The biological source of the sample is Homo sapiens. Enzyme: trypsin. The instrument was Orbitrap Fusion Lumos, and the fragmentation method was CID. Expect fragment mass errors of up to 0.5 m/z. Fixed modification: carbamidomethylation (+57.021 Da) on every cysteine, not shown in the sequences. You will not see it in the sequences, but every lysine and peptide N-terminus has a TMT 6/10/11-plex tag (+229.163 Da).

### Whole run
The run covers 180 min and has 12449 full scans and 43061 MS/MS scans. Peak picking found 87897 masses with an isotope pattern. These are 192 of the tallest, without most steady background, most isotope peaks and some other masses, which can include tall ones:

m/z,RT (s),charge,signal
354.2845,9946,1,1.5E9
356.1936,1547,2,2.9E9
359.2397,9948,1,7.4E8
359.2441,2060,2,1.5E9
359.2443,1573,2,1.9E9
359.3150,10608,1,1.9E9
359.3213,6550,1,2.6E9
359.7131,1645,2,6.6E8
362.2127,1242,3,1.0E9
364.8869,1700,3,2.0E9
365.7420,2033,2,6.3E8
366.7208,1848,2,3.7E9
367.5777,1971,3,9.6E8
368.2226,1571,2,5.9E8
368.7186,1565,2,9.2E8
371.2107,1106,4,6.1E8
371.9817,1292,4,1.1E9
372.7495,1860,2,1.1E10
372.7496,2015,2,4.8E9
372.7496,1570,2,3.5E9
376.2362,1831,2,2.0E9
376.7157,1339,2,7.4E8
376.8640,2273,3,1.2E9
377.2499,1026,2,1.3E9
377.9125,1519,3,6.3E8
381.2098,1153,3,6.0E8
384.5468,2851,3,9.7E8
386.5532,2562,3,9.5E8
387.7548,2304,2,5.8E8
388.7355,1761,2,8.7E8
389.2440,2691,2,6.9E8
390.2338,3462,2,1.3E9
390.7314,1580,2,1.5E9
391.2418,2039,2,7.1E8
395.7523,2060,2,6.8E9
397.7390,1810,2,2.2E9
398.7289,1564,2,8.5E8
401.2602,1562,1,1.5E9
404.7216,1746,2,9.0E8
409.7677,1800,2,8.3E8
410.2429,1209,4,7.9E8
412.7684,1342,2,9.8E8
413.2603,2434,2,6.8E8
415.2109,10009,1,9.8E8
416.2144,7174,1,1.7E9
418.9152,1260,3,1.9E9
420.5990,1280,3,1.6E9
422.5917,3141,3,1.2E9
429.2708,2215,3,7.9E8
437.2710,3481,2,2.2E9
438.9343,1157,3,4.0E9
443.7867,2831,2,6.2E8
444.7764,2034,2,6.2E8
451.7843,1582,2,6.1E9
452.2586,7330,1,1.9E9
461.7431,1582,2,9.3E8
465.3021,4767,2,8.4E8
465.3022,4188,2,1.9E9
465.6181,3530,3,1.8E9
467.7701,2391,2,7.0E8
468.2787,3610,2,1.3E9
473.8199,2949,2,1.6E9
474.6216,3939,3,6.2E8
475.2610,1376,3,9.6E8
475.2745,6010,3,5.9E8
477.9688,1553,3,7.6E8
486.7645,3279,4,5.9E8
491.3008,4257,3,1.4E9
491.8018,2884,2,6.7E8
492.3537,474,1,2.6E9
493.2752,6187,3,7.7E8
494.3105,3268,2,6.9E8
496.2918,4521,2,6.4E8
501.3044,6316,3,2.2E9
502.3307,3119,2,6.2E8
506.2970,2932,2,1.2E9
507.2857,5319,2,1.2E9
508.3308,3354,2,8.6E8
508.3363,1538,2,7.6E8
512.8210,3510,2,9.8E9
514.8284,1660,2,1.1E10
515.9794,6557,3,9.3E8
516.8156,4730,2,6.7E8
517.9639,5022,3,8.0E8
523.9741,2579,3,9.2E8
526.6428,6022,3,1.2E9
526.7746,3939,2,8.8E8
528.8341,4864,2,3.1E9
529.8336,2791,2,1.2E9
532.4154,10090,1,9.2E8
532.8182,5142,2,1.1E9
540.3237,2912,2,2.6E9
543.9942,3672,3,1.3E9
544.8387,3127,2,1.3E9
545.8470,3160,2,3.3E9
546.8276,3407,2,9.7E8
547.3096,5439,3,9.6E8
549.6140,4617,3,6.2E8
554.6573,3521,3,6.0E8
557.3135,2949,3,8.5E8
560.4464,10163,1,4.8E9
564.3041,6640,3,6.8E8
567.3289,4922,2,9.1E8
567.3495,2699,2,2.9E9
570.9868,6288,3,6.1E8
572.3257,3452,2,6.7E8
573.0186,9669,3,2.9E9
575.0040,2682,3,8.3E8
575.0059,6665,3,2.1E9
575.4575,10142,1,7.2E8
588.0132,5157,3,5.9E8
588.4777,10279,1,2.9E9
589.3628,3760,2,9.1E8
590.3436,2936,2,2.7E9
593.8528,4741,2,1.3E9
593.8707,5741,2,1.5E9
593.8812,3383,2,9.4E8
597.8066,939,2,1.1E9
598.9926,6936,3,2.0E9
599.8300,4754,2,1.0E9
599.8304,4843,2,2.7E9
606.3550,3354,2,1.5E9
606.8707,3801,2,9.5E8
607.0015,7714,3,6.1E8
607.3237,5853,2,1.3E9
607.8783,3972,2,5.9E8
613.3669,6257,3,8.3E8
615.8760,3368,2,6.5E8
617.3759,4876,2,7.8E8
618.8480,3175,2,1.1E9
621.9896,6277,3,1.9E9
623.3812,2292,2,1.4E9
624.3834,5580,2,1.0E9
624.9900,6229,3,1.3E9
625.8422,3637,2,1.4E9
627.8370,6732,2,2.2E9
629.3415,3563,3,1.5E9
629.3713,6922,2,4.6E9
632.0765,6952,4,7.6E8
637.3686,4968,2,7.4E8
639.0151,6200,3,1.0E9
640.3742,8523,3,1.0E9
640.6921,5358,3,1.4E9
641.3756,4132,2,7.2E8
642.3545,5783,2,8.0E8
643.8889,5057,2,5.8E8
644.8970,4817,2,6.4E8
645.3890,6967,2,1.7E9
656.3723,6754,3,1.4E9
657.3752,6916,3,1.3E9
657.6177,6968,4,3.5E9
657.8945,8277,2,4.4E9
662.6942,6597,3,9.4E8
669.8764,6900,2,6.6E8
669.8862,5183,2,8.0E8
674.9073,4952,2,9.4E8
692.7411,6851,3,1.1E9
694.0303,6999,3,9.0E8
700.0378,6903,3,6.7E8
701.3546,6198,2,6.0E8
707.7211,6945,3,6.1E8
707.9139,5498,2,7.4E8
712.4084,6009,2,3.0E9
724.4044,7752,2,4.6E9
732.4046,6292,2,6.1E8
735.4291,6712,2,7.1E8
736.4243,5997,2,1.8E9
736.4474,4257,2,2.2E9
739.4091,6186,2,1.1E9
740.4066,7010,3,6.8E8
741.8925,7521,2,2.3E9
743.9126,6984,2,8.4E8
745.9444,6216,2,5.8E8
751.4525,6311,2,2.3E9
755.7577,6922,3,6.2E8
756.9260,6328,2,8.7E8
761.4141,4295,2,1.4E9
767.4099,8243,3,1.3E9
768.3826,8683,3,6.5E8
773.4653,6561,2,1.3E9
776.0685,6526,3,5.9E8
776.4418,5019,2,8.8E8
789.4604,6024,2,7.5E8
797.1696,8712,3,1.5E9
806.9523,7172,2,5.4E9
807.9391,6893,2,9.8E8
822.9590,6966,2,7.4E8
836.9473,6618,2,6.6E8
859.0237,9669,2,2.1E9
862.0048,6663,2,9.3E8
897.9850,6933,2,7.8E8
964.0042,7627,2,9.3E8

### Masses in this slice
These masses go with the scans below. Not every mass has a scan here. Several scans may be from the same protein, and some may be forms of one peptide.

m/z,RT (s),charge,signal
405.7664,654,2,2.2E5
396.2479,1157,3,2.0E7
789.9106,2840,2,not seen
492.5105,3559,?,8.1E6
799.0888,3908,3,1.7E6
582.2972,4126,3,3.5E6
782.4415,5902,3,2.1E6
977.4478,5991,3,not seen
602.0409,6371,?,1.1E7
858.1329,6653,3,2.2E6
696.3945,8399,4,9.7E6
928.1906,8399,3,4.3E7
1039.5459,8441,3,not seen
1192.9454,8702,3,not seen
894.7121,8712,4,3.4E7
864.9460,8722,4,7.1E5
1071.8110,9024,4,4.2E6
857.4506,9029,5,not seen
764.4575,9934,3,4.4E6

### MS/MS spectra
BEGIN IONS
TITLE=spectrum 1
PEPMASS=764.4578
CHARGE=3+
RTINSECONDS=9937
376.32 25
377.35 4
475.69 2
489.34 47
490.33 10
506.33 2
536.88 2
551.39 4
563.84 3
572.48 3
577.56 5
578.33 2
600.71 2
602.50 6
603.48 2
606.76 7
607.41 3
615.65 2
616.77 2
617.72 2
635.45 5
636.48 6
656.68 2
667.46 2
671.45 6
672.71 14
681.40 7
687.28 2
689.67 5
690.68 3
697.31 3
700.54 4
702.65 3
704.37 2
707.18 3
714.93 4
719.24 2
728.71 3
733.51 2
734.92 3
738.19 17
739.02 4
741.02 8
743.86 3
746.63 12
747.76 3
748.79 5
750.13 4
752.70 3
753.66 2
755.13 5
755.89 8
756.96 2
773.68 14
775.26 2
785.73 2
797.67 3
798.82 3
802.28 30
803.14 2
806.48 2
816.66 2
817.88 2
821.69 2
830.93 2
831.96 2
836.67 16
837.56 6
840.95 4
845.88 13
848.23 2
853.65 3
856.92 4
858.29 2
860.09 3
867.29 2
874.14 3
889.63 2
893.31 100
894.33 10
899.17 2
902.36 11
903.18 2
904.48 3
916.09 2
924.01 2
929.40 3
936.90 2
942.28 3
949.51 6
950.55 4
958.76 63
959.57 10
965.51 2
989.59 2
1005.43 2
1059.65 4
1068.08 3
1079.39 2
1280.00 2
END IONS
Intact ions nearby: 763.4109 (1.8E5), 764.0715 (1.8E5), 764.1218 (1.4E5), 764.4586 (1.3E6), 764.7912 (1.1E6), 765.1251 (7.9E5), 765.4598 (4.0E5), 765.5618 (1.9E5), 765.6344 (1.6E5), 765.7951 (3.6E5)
Fragment ions: y1 376.32; y2 489.34; y3 602.50; y5 746.63; b11^2 738.19; b12^2 773.68; b13^2 802.28; b14^2 845.88; b15^2 902.36; b16^2 958.76; b10-H2O^2 672.71; b14-H2O^2 or y14-NH3^2 836.67; b15-H2O^2 or y15^2 893.31; y1 13C 377.35; y2 13C 490.33; y5 13C 747.76
Leading candidate: YLPWALVASMLAGSLLK
How sure: 99%
Source protein: Acyl-coenzyme A diphosphatase FITM2 (FITM2, Q8N6M3)

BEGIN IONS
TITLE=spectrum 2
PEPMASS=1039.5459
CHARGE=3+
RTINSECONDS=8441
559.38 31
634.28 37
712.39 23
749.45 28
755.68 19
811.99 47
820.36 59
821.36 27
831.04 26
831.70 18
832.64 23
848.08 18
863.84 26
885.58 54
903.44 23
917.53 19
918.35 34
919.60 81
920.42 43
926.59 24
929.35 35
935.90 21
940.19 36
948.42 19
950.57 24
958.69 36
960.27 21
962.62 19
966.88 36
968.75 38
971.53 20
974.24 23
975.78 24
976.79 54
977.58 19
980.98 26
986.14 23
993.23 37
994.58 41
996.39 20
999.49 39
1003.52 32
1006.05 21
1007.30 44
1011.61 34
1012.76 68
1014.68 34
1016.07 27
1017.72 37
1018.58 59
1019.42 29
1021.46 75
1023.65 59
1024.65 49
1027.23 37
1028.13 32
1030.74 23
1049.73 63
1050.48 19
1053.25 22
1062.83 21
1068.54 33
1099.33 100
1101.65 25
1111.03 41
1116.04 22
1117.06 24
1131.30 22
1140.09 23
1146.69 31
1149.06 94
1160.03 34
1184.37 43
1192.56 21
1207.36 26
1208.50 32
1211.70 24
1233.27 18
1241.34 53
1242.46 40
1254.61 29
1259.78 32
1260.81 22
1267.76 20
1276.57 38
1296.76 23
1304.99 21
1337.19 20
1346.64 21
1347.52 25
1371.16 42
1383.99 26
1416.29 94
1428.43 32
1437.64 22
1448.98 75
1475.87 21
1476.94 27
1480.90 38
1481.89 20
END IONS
Fragment ions: y6 634.28; y7 749.45; y8 820.36; y9 919.60; y10 1018.58; y11 1146.69; y12 1259.78; y13 1346.64; y14 1475.87; b5 831.70; b9 1296.76; b14^2 885.58; b15^2 929.35; b17^2 1049.73; b18^2 1099.33; b19^2 1149.06; b20^2 1184.37; b6-H2O 950.57; y8 13C 821.36; y9 13C 920.42; y10 13C 1019.42; y12 13C 1260.81
Leading candidate: EVLFLHVNDGSSLESLQVVADSGLDSR as its M+1 isotope
How sure: 80%
Also possible: EVLFLHVN(+0.98)DGSSLESLQVVADSGLDSR (prob. 20%)
Source protein: Asparaginyl-tRNA synthetase (NARS2, Q96I59)

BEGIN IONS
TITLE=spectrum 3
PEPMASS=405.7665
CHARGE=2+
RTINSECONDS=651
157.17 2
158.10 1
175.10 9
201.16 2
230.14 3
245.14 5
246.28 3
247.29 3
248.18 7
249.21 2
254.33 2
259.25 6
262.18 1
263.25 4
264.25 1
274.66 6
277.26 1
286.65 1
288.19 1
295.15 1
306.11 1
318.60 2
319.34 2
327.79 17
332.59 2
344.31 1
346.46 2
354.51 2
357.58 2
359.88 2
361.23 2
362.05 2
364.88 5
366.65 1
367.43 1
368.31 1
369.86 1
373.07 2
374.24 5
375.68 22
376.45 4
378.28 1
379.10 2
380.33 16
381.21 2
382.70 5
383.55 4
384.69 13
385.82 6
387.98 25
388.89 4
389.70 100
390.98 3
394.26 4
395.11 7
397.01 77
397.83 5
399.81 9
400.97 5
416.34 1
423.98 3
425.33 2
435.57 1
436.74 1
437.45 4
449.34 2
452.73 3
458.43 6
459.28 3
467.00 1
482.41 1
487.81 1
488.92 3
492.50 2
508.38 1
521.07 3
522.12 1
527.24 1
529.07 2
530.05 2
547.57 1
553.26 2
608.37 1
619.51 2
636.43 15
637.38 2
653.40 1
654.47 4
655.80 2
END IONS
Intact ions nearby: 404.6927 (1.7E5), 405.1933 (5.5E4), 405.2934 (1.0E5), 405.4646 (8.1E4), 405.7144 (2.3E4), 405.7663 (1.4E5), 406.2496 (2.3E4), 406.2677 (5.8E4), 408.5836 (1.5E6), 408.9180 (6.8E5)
Fragment ions: -
Leading candidate: unidentified

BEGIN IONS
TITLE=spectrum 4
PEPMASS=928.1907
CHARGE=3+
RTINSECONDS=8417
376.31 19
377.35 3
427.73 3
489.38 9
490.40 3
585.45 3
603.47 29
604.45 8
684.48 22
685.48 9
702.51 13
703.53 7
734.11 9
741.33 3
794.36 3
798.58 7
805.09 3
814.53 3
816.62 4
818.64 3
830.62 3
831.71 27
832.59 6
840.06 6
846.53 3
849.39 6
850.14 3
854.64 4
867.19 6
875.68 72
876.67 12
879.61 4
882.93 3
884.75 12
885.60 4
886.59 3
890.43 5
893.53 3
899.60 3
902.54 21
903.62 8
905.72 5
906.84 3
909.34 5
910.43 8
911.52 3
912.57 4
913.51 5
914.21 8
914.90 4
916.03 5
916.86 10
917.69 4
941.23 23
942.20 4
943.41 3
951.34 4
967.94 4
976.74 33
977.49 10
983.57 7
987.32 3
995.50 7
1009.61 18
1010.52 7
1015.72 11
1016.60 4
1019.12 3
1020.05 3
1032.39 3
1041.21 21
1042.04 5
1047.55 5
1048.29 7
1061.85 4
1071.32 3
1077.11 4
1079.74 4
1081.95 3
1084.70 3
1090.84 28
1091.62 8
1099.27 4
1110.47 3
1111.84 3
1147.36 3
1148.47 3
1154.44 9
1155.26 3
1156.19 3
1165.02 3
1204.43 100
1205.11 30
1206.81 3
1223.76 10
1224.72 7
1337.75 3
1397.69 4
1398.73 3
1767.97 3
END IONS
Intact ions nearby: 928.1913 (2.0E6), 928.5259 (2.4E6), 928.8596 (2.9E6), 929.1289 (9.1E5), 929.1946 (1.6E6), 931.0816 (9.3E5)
Fragment ions: y1 376.31; y2 489.38; y3 603.47; y4 702.51; y5 831.71; y6 902.54; y7 1015.72; b4 684.48; b7 1009.61; b9 1223.76; b10 1337.75; b11^2 734.11; b12^2 798.58; b14 1767.97; b14^2 884.75; b15^2 941.23; b16^2 976.74; b18^2 1090.84; b20^2 1204.43; y5-NH3 814.53; b6-NH3 893.53; b14-H2O^2 875.68; b17^2 or y17-H2O^2 1041.21; y1 13C 377.35; y2 13C 490.40; y3 13C 604.45; y4 13C 703.53; y5 13C 832.59; y6 13C 903.62; b7 13C 1010.52; y7 13C 1016.60; b9 13C 1224.72
Leading candidate: NVQLPEVTINEETALAEVNLK
How sure: 99%
Source protein: Exosome complex component RRP43 (EXOSC8, Q96B26)

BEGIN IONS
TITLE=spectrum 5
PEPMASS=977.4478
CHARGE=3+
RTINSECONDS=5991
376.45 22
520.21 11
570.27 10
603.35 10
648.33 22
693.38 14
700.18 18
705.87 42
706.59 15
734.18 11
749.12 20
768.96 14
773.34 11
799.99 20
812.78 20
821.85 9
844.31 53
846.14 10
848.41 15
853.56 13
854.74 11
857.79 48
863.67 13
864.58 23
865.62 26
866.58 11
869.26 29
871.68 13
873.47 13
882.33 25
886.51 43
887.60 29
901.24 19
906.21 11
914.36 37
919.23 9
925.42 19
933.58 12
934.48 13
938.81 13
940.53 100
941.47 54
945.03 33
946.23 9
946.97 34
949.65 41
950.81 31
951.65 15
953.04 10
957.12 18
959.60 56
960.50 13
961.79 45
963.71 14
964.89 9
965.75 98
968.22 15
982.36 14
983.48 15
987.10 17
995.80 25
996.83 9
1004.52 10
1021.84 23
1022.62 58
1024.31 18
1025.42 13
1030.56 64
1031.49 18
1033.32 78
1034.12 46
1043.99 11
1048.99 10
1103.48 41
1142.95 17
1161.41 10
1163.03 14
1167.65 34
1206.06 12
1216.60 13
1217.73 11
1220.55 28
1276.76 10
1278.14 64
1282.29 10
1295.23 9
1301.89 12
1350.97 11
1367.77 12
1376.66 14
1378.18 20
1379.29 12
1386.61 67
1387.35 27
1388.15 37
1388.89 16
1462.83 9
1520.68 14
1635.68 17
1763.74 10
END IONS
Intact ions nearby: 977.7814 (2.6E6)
Fragment ions: y4 693.38; y5 853.56; y6 940.53; y7 1103.48; y8 1216.60; y9 1376.66; y11 1520.68; y12 1635.68; y13 1763.74; y13^2 882.33; y15^2 1043.99; y19^2 1301.89; b3 603.35; b6 1030.56; b7 1167.65; b8^2 648.33; b9^2 705.87; b12^2 857.79; b13^2 914.36; b17^2 1163.03; b18^2 1220.55; b19^2 1278.14; b11-H2O^2 768.96; b14-H2O^2 987.10; y6 13C 941.47; b6 13C 1031.49; y8 13C 1217.73
Leading candidate: VNCIQWHQDSGCLYSCSDDK
How sure: 99%
Source protein: WD repeat-containing protein 43 (WDR43, Q15061)

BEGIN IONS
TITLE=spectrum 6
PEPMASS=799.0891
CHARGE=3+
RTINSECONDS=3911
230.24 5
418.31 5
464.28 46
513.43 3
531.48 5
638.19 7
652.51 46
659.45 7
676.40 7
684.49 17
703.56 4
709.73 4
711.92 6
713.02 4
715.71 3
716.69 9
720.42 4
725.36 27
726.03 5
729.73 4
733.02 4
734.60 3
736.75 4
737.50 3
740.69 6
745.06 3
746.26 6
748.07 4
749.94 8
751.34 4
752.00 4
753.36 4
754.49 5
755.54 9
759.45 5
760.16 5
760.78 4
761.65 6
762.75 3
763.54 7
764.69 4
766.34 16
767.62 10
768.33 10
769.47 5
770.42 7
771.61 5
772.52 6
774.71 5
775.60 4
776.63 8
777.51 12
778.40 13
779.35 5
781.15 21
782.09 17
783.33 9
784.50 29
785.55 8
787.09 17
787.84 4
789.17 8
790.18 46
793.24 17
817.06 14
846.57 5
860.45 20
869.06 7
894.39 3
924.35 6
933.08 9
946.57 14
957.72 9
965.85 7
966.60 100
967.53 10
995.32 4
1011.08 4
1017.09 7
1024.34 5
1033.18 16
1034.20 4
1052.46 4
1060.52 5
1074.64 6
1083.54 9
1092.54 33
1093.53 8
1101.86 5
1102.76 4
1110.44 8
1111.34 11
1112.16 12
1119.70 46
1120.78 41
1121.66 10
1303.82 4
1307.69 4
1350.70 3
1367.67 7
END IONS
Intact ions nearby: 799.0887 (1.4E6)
Fragment ions: y4 464.28; y6 676.40; y8 894.39; y10 1092.54; y11^2 725.36; y12^2 790.18; y14^2 869.06; y15^2 933.08; y17^2 1033.18; b2 418.31; b3 531.48; b4 659.45; b7 946.57; b8 1303.82; b8^2 652.51; b11^2 817.06; b14^2 966.60; b15^2 1017.09; b17^2 1111.34; y12-H2O^2 781.15; b3-H2O 513.43; b14-H2O^2 957.72; y11-H2O^2 or b5 716.69; precursor-H2O^3 793.24; y10 13C 1093.53
Leading candidate: TSIQGTEKPTMSPDTSTR
How sure: 99%
Source protein: Mucin-16 (MUC16, Q8WXI7)

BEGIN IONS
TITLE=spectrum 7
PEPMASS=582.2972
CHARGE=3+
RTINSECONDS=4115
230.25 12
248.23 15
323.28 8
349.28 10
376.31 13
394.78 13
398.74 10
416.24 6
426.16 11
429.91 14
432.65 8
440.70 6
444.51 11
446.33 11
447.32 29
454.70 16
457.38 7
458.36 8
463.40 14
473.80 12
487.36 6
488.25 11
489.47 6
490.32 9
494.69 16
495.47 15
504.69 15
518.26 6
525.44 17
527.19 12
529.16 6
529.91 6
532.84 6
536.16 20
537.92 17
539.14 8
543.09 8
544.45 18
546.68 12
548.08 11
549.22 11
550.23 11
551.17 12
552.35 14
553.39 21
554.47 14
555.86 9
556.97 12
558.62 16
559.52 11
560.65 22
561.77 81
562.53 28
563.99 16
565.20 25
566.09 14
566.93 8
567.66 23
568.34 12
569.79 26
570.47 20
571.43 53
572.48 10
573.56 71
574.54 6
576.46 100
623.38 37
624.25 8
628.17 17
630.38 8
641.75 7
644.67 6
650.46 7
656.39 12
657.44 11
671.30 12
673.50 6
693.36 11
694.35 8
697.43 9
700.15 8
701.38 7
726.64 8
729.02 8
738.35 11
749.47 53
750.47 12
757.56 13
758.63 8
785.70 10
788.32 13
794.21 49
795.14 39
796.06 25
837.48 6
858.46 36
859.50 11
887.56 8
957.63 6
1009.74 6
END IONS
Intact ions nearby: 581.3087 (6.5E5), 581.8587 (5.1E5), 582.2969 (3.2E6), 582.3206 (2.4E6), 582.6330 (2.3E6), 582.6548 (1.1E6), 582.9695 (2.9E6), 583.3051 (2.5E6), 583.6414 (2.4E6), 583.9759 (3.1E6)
Fragment ions: y3 426.16; y4 525.44; y5 656.39; y6 757.56; y7 858.46; y7^2 429.91; y8 957.63; b3 457.38; b6 788.32; b7 887.56; b7^2 444.51; b8^2 494.69; b12^2 729.02; precursor-H2O^3 576.46; y6 13C 758.63; y7 13C 859.50
Leading candidate: GAVGNCVTTMVHNR
How sure: 90%
Source protein: Centrosomal protein of 131 kDa (CEP131, Q9UPN4)

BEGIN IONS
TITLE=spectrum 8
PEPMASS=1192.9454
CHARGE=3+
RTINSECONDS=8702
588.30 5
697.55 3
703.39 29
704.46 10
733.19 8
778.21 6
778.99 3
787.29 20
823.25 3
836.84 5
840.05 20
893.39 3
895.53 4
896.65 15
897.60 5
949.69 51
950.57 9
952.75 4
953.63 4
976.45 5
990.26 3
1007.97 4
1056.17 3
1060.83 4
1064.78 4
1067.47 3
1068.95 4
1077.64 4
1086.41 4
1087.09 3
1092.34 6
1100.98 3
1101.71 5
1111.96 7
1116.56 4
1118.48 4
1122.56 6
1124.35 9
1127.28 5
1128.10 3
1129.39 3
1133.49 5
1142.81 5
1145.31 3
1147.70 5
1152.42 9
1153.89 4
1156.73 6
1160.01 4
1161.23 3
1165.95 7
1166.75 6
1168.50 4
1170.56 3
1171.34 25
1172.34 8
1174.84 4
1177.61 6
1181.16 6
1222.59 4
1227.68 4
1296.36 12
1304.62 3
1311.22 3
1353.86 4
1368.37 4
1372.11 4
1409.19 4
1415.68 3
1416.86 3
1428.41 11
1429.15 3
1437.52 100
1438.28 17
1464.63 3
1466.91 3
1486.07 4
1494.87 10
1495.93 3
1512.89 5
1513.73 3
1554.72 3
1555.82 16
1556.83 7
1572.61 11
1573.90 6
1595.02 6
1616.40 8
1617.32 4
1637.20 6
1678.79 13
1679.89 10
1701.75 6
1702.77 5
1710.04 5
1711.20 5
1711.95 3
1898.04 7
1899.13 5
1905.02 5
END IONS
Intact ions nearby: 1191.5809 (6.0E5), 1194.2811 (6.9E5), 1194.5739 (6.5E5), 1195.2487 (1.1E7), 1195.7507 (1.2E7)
Fragment ions: y10 1133.49; y15^2 787.29; y18 1898.04; y18^2 949.69; y24^2 1227.68; y25^2 1296.36; y28^2 1437.52; y31^2 1616.40; b3 588.30; b4 703.39; b8 1122.56; b12 1464.63; b14 1678.79; b14^2 840.05; b15^2 896.65; b16 1905.02; y15-NH3 1555.82; y28-H2O^2 1428.41; b10-H2O 1304.62; b29^2 or y15 1572.61; b4 13C 704.46; y15-NH3 13C 1556.83; b14 13C 1679.89; y18 13C 1899.13
Leading candidate: DNEDGPQHTVAAVDLLVPGVGELFGGGLREER as its M+1 isotope
How sure: 80%
Also possible: something else (prob. 20%)
Source protein: Asparaginyl-tRNA synthetase (NARS2, Q96I59), if the peptide is right

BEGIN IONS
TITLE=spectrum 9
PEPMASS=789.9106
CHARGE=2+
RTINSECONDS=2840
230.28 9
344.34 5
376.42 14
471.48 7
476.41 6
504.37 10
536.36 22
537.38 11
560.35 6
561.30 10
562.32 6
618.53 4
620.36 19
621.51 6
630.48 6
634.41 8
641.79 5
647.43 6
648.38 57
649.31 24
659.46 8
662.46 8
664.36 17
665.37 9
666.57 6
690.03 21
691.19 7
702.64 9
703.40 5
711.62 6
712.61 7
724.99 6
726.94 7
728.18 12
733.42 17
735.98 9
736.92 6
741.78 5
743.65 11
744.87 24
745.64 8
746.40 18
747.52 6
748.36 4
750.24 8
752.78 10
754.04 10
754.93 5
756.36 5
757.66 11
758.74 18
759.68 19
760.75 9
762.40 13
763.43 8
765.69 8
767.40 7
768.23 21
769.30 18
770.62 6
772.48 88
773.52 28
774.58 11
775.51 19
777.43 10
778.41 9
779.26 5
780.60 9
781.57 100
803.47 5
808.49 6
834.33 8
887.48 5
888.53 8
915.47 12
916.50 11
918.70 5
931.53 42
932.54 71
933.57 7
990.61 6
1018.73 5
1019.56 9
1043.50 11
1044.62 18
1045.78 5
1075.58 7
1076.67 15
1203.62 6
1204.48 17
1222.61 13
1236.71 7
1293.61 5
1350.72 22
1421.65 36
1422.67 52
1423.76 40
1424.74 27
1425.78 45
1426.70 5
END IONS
Fragment ions: y1 376.42; y2 536.36; y3 664.36; y4 777.43; y6 931.53; y8 1075.58; b2 344.34; b3 504.37; b4 561.30; b5 648.38; b8 915.47; b9 1043.50; b10 1203.62; a8 887.48; b5 13C 649.31; y3 13C 665.37
Leading candidate: GGCGSPGLQCK
How sure: 99%
Source protein: Inactive tyrosine-protein kinase PRAG1 (PRAG1, Q86YV5)

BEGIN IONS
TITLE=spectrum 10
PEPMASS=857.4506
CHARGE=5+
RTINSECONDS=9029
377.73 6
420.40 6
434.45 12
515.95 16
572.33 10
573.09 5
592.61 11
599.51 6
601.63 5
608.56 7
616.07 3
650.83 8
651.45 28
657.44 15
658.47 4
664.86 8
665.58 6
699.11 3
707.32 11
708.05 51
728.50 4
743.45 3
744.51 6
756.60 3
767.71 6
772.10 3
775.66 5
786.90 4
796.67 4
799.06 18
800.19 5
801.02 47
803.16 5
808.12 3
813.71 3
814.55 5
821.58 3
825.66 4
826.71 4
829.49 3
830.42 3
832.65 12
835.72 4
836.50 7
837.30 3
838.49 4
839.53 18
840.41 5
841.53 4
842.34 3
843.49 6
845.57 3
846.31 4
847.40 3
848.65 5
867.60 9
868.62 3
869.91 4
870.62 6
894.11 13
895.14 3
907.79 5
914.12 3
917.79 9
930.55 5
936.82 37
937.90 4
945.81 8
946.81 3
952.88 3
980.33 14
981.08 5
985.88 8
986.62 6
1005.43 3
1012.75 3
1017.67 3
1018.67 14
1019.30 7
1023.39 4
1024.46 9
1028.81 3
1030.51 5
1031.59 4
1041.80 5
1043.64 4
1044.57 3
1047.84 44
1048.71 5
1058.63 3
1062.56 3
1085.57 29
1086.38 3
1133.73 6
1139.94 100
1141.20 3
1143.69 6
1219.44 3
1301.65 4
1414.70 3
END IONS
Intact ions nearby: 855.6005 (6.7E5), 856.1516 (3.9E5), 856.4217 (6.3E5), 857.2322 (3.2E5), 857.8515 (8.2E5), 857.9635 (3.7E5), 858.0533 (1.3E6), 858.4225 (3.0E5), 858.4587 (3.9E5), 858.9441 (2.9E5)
Fragment ions: y19^3 799.06; y20^3 832.65; y22^3 894.11; y23^3 917.79; y24^3 936.82; y25^3 980.33; y26^3 1018.67; y27^3 1047.84; y28^3 1085.57; y29^3 1139.94; b4 657.44; b6 867.60; b6^2 434.45; b7 1030.51; b7^2 515.95; b8 1143.69; b8^2 572.33; y5-NH3 or a6 839.53; b4 13C 658.47; b6 13C 868.62; b7 13C 1031.59
Leading candidate: VVDNPIYLSDMGAALTGAESHELQDVLEETNIPKR
How sure: 98%
Source protein: Lon protease homolog, mitochondrial (LONP1, P36776)

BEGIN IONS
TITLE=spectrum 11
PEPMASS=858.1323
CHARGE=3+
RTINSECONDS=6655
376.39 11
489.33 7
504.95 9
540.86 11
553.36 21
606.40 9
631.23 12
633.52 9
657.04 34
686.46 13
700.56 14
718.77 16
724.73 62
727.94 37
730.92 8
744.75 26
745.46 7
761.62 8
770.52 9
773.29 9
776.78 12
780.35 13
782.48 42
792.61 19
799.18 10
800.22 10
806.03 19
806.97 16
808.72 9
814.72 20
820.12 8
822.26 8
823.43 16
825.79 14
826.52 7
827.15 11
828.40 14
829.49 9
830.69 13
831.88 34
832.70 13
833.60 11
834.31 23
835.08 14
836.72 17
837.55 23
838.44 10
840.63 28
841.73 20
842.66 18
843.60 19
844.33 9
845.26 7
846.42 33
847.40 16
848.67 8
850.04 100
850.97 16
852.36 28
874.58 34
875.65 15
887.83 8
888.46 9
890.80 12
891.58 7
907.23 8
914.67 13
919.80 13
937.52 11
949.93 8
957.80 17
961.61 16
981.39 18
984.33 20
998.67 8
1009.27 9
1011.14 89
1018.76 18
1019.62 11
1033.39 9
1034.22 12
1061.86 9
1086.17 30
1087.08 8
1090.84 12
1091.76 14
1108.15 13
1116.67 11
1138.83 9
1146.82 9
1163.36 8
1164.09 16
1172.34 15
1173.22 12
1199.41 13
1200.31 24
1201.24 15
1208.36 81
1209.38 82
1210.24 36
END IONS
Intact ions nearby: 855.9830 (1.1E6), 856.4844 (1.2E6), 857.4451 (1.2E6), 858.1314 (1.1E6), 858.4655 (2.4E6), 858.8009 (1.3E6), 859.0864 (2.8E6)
Fragment ions: -
Leading candidate: unknown

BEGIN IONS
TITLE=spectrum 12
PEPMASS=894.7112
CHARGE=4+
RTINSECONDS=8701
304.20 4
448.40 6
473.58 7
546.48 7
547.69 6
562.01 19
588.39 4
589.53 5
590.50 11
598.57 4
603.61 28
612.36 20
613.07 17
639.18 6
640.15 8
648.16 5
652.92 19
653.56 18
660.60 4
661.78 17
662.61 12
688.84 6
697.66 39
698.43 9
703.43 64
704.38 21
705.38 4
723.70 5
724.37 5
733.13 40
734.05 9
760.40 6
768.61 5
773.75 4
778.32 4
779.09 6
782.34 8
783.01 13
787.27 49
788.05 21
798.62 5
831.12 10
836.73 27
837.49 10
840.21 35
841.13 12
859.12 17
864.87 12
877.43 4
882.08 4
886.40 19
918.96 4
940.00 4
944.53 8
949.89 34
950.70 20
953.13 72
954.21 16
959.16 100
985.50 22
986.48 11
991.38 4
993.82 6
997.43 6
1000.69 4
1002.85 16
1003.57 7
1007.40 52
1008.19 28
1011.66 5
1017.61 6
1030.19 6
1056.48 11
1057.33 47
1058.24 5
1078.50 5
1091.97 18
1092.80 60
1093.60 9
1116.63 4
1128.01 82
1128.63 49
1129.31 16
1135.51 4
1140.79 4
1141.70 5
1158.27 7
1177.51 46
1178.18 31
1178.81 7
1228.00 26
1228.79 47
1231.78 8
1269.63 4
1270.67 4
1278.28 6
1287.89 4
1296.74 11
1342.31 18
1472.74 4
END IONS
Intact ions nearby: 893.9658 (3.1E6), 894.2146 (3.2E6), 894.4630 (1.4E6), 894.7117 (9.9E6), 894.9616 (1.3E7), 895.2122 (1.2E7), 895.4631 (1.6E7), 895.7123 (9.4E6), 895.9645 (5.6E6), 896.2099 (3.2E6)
Fragment ions: y2 304.20; y15^2 787.27; y16^2 836.73; y18^2 949.89; y19^2 1007.40; y20^2 1056.48; y22^2 1128.01; y23^2 1177.51; y24^2 1228.00; b3 588.39; b4 703.43; b5 760.40; b7 985.50; b8^2 562.01; b9^2 612.36; b10^2 661.78; b11^2 697.66; b12^2 733.13; b13^2 782.34; b16^2 953.13; b17^2 1002.85; b20^2 1129.31; y9-NH3 1003.57; y10-NH3 1116.63; y21^2 or b30^3 1091.97; b4 13C 704.38; b7 13C 986.48
Leading candidate: DNEDGPQHTVAAVDLLVPGVGELFGGGLREER
How sure: 99%
Source protein: Asparaginyl-tRNA synthetase (NARS2, Q96I59)

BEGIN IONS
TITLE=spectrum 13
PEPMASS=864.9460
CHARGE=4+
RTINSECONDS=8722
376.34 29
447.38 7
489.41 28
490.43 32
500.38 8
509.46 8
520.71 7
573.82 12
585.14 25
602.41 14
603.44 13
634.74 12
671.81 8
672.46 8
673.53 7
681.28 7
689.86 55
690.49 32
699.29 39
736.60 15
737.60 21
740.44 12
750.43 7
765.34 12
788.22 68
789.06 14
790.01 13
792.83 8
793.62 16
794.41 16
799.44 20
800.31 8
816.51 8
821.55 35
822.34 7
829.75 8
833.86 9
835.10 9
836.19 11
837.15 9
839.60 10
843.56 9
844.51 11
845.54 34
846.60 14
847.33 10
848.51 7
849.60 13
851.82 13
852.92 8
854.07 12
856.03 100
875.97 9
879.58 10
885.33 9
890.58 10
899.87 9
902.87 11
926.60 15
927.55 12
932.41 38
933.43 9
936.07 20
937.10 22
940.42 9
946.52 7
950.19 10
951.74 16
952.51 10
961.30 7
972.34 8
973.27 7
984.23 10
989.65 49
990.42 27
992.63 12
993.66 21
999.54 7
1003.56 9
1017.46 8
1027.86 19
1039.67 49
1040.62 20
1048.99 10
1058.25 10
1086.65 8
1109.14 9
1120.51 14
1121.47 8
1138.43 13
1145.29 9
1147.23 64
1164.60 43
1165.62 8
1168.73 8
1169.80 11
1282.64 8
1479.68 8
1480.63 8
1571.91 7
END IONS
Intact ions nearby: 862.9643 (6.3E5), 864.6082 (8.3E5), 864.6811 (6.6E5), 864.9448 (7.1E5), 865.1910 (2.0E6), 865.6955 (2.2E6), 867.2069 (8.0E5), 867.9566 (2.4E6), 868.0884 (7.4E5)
Fragment ions: y1 376.34; y2 490.43; y4 750.43; y5 879.58; y10^2 736.60; y11^2 792.83; y12^2 821.55; y14^2 936.07; y15^2 992.63; y18^2 1147.23; b5 816.51; b7 1017.46; b8 1164.60; b13^2 844.51; b15^2 937.10; b16^2 993.66; b17^2 1058.25; b5-NH3 799.44; b7-H2O 999.54; y16^2 or b17-H2O^2 1048.99; b5-NH3 13C 800.31; b8 13C 1165.62
Leading candidate: EDLQTNSFPVLLTQGLESNDFEM(+15.99)LNK
How sure: 99%
Source protein: WD repeat-containing protein 43 (WDR43, Q15061)

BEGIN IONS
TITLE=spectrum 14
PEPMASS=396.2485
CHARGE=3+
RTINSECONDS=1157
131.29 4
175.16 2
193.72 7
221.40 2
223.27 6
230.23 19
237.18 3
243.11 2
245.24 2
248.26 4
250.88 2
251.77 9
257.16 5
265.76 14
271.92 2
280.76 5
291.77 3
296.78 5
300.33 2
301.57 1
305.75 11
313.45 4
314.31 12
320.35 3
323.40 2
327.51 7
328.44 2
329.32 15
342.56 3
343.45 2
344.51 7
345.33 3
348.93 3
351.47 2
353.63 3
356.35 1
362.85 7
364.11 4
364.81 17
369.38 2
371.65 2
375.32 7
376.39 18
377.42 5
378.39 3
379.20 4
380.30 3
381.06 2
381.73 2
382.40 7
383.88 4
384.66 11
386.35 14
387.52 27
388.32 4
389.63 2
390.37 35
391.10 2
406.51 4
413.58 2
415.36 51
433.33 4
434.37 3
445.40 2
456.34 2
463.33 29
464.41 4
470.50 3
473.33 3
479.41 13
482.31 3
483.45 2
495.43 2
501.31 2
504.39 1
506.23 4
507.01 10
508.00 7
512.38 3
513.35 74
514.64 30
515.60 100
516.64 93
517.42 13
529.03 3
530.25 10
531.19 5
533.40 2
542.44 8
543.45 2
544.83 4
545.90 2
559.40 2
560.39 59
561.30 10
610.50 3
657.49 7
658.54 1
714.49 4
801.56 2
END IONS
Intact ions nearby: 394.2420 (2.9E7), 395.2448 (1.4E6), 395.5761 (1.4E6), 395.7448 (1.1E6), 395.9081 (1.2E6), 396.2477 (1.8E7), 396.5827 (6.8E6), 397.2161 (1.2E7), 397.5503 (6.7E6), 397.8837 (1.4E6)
Fragment ions: y1 376.39; y2 463.33; y3 560.39; y4 657.49; y4^2 329.32; y5 714.49; b1 386.35; b2 473.33; b3 530.25; b3^2 265.76; b4^2 314.31; y3-H2O 542.44; b3-NH3 513.35; precursor-H2O^3 390.37; y1 13C 377.42; y2 13C 464.41; y3 13C 561.30; y4 13C 658.54
Leading candidate: RSGPPSK
How sure: 99%
Source protein: Protein PRRC2C (PRRC2C, Q9Y520)

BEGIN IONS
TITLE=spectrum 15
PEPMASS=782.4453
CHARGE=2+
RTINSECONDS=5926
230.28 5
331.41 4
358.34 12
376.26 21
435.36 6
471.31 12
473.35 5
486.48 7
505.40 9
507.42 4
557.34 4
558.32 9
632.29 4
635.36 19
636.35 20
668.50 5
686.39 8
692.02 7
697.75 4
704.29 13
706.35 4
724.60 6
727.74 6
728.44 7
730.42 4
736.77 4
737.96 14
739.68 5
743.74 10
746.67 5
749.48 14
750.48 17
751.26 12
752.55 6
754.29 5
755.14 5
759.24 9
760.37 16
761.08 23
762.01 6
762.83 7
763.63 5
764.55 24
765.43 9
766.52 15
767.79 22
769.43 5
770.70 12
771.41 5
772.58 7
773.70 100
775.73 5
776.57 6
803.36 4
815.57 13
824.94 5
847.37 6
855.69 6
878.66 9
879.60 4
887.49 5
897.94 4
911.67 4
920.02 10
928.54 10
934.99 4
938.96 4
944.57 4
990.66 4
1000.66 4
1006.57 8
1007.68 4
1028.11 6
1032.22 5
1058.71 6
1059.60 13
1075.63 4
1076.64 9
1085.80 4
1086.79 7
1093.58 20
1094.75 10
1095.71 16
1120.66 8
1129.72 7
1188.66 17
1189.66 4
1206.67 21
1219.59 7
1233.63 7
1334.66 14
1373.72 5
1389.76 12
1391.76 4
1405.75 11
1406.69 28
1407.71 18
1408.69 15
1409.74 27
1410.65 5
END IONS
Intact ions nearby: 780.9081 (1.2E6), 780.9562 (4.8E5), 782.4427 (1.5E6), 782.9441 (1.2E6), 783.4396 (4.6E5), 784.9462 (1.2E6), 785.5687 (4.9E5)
Fragment ions: y1 376.26; y2 505.40; y3 636.35; y4 749.48; y5 878.66; y6 1006.57; y7 1093.58; y8 1206.67; b2 471.31; b3 558.32; b4 686.39; b5 815.57; b6 928.54; b7 1059.60; b8 1188.66; y7-H2O 1075.63; y7-NH3 1076.64; b4-H2O 668.50; b1 or y1-H2O 358.34; precursor-H2O^2 773.70; y5 13C 879.60; y6 13C 1007.68; y7 13C 1094.75
Leading candidate: QLSQELMEK
How sure: 99%
Source protein: Centrosomal protein of 63 kDa (CEP63, Q96MT8)

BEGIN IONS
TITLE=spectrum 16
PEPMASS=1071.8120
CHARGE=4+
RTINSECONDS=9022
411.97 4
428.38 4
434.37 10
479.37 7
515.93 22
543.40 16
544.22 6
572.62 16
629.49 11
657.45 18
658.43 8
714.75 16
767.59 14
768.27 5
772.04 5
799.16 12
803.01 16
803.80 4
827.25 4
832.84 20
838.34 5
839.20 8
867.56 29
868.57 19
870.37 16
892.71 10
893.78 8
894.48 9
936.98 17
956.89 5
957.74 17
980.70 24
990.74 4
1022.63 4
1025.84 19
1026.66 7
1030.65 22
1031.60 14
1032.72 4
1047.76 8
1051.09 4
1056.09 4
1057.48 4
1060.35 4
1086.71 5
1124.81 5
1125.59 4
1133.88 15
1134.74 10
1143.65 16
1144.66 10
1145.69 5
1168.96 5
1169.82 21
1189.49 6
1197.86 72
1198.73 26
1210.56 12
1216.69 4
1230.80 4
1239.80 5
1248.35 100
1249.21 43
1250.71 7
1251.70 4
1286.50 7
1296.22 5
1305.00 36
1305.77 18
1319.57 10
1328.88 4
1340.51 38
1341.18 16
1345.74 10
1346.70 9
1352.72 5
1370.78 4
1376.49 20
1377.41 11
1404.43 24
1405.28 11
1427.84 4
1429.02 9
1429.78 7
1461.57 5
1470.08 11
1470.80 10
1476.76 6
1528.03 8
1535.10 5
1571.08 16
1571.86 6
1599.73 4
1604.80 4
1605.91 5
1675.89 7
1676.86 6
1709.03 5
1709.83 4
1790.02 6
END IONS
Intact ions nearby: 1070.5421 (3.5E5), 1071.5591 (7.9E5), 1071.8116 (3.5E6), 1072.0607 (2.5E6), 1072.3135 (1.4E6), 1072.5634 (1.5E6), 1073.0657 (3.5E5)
Fragment ions: y3 629.49; y6 957.74; y6^2 479.37; y7 1086.71; y9 1328.88; y10 1427.84; y10^2 714.75; y11^2 772.04; y13^2 892.71; y15^2 1025.84; y17^2 1133.88; y19^2 1197.86; y19^3 799.16; y20^2 1248.35; y20^3 832.84; y21^2 1305.00; y21^3 870.37; y22^2 1340.51; y24^2 1404.43; y25^2 1470.08; y27^2 1571.08; y29^2 1709.03; b2 428.38; b3 543.40; b4 657.45; b6 867.56; b6^2 434.37; b7 1030.65; b7^2 515.93; b8 1143.65; b8^2 572.62; b9 1230.80; b10 1345.74; b11 1476.76; b12^2 767.59; b13 1604.80; b13^2 803.01; b14 1675.89; b22^2 1250.71; b25^2 1429.02; b3 13C 544.22; b4 13C 658.43; b6 13C 868.57; b7 13C 1031.60; b8 13C 1144.66; b10 13C 1346.70; b14 13C 1676.86
Leading candidate: VVDNPIYLSDMGAALTGAESHELQDVLEETNIPKR as its M+1 isotope
How sure: 98%
Source protein: Lon protease homolog, mitochondrial (LONP1, P36776)

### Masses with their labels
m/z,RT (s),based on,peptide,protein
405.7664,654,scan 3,not assigned,-
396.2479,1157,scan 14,RSGPPSK,PRRC2C
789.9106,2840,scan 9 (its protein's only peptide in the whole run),GGCGSPGLQCK,PRAG1 (rests on one peptide)
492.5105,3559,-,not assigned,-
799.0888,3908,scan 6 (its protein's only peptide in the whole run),TSIQGTEKPTMSPDTSTR,MUC16 (rests on one peptide)
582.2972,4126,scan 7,GAVGNCVTTMVHNR,CEP131
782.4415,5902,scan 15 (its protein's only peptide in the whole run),QLSQELMEK,CEP63 (rests on one peptide)
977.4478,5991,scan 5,VNCIQWHQDSGCLYSCSDDK,WDR43
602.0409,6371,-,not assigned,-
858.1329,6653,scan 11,not assigned,-
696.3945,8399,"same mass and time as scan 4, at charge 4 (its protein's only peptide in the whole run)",NVQLPEVTINEETALAEVNLK,EXOSC8 (rests on one peptide)
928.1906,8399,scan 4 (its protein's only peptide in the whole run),NVQLPEVTINEETALAEVNLK,EXOSC8 (rests on one peptide)
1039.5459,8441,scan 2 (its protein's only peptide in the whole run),EVLFLHVNDGSSLESLQVVADSGLDSR as its M+1 isotope (uncertain),NARS2 (rests on one peptide)
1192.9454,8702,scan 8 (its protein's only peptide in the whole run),DNEDGPQHTVAAVDLLVPGVGELFGGGLREER as its M+1 isotope (uncertain),"NARS2, if the peptide is right (rests on one peptide)"
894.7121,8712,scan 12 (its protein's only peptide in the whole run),DNEDGPQHTVAAVDLLVPGVGELFGGGLREER,NARS2 (rests on one peptide)
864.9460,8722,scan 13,EDLQTNSFPVLLTQGLESNDFEM(+15.99)LNK,WDR43
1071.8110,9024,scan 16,VVDNPIYLSDMGAALTGAESHELQDVLEETNIPKR as its M+1 isotope,LONP1
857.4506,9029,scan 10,VVDNPIYLSDMGAALTGAESHELQDVLEETNIPKR,LONP1
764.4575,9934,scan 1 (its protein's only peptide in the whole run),YLPWALVASMLAGSLLK,FITM2 (rests on one peptide)

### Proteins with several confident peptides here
- Scans 2 and 12: 2 peptides of Asparaginyl-tRNA synthetase (NARS2, Q96I59). These scans cover residues 58-84 and 380-411 of its 477 residues. Scan 8 may belong here too.
- Scans 5 and 13: 2 peptides of WD repeat-containing protein 43 (WDR43, Q15061). These scans cover residues 129-148 and 455-480 of its 677 residues.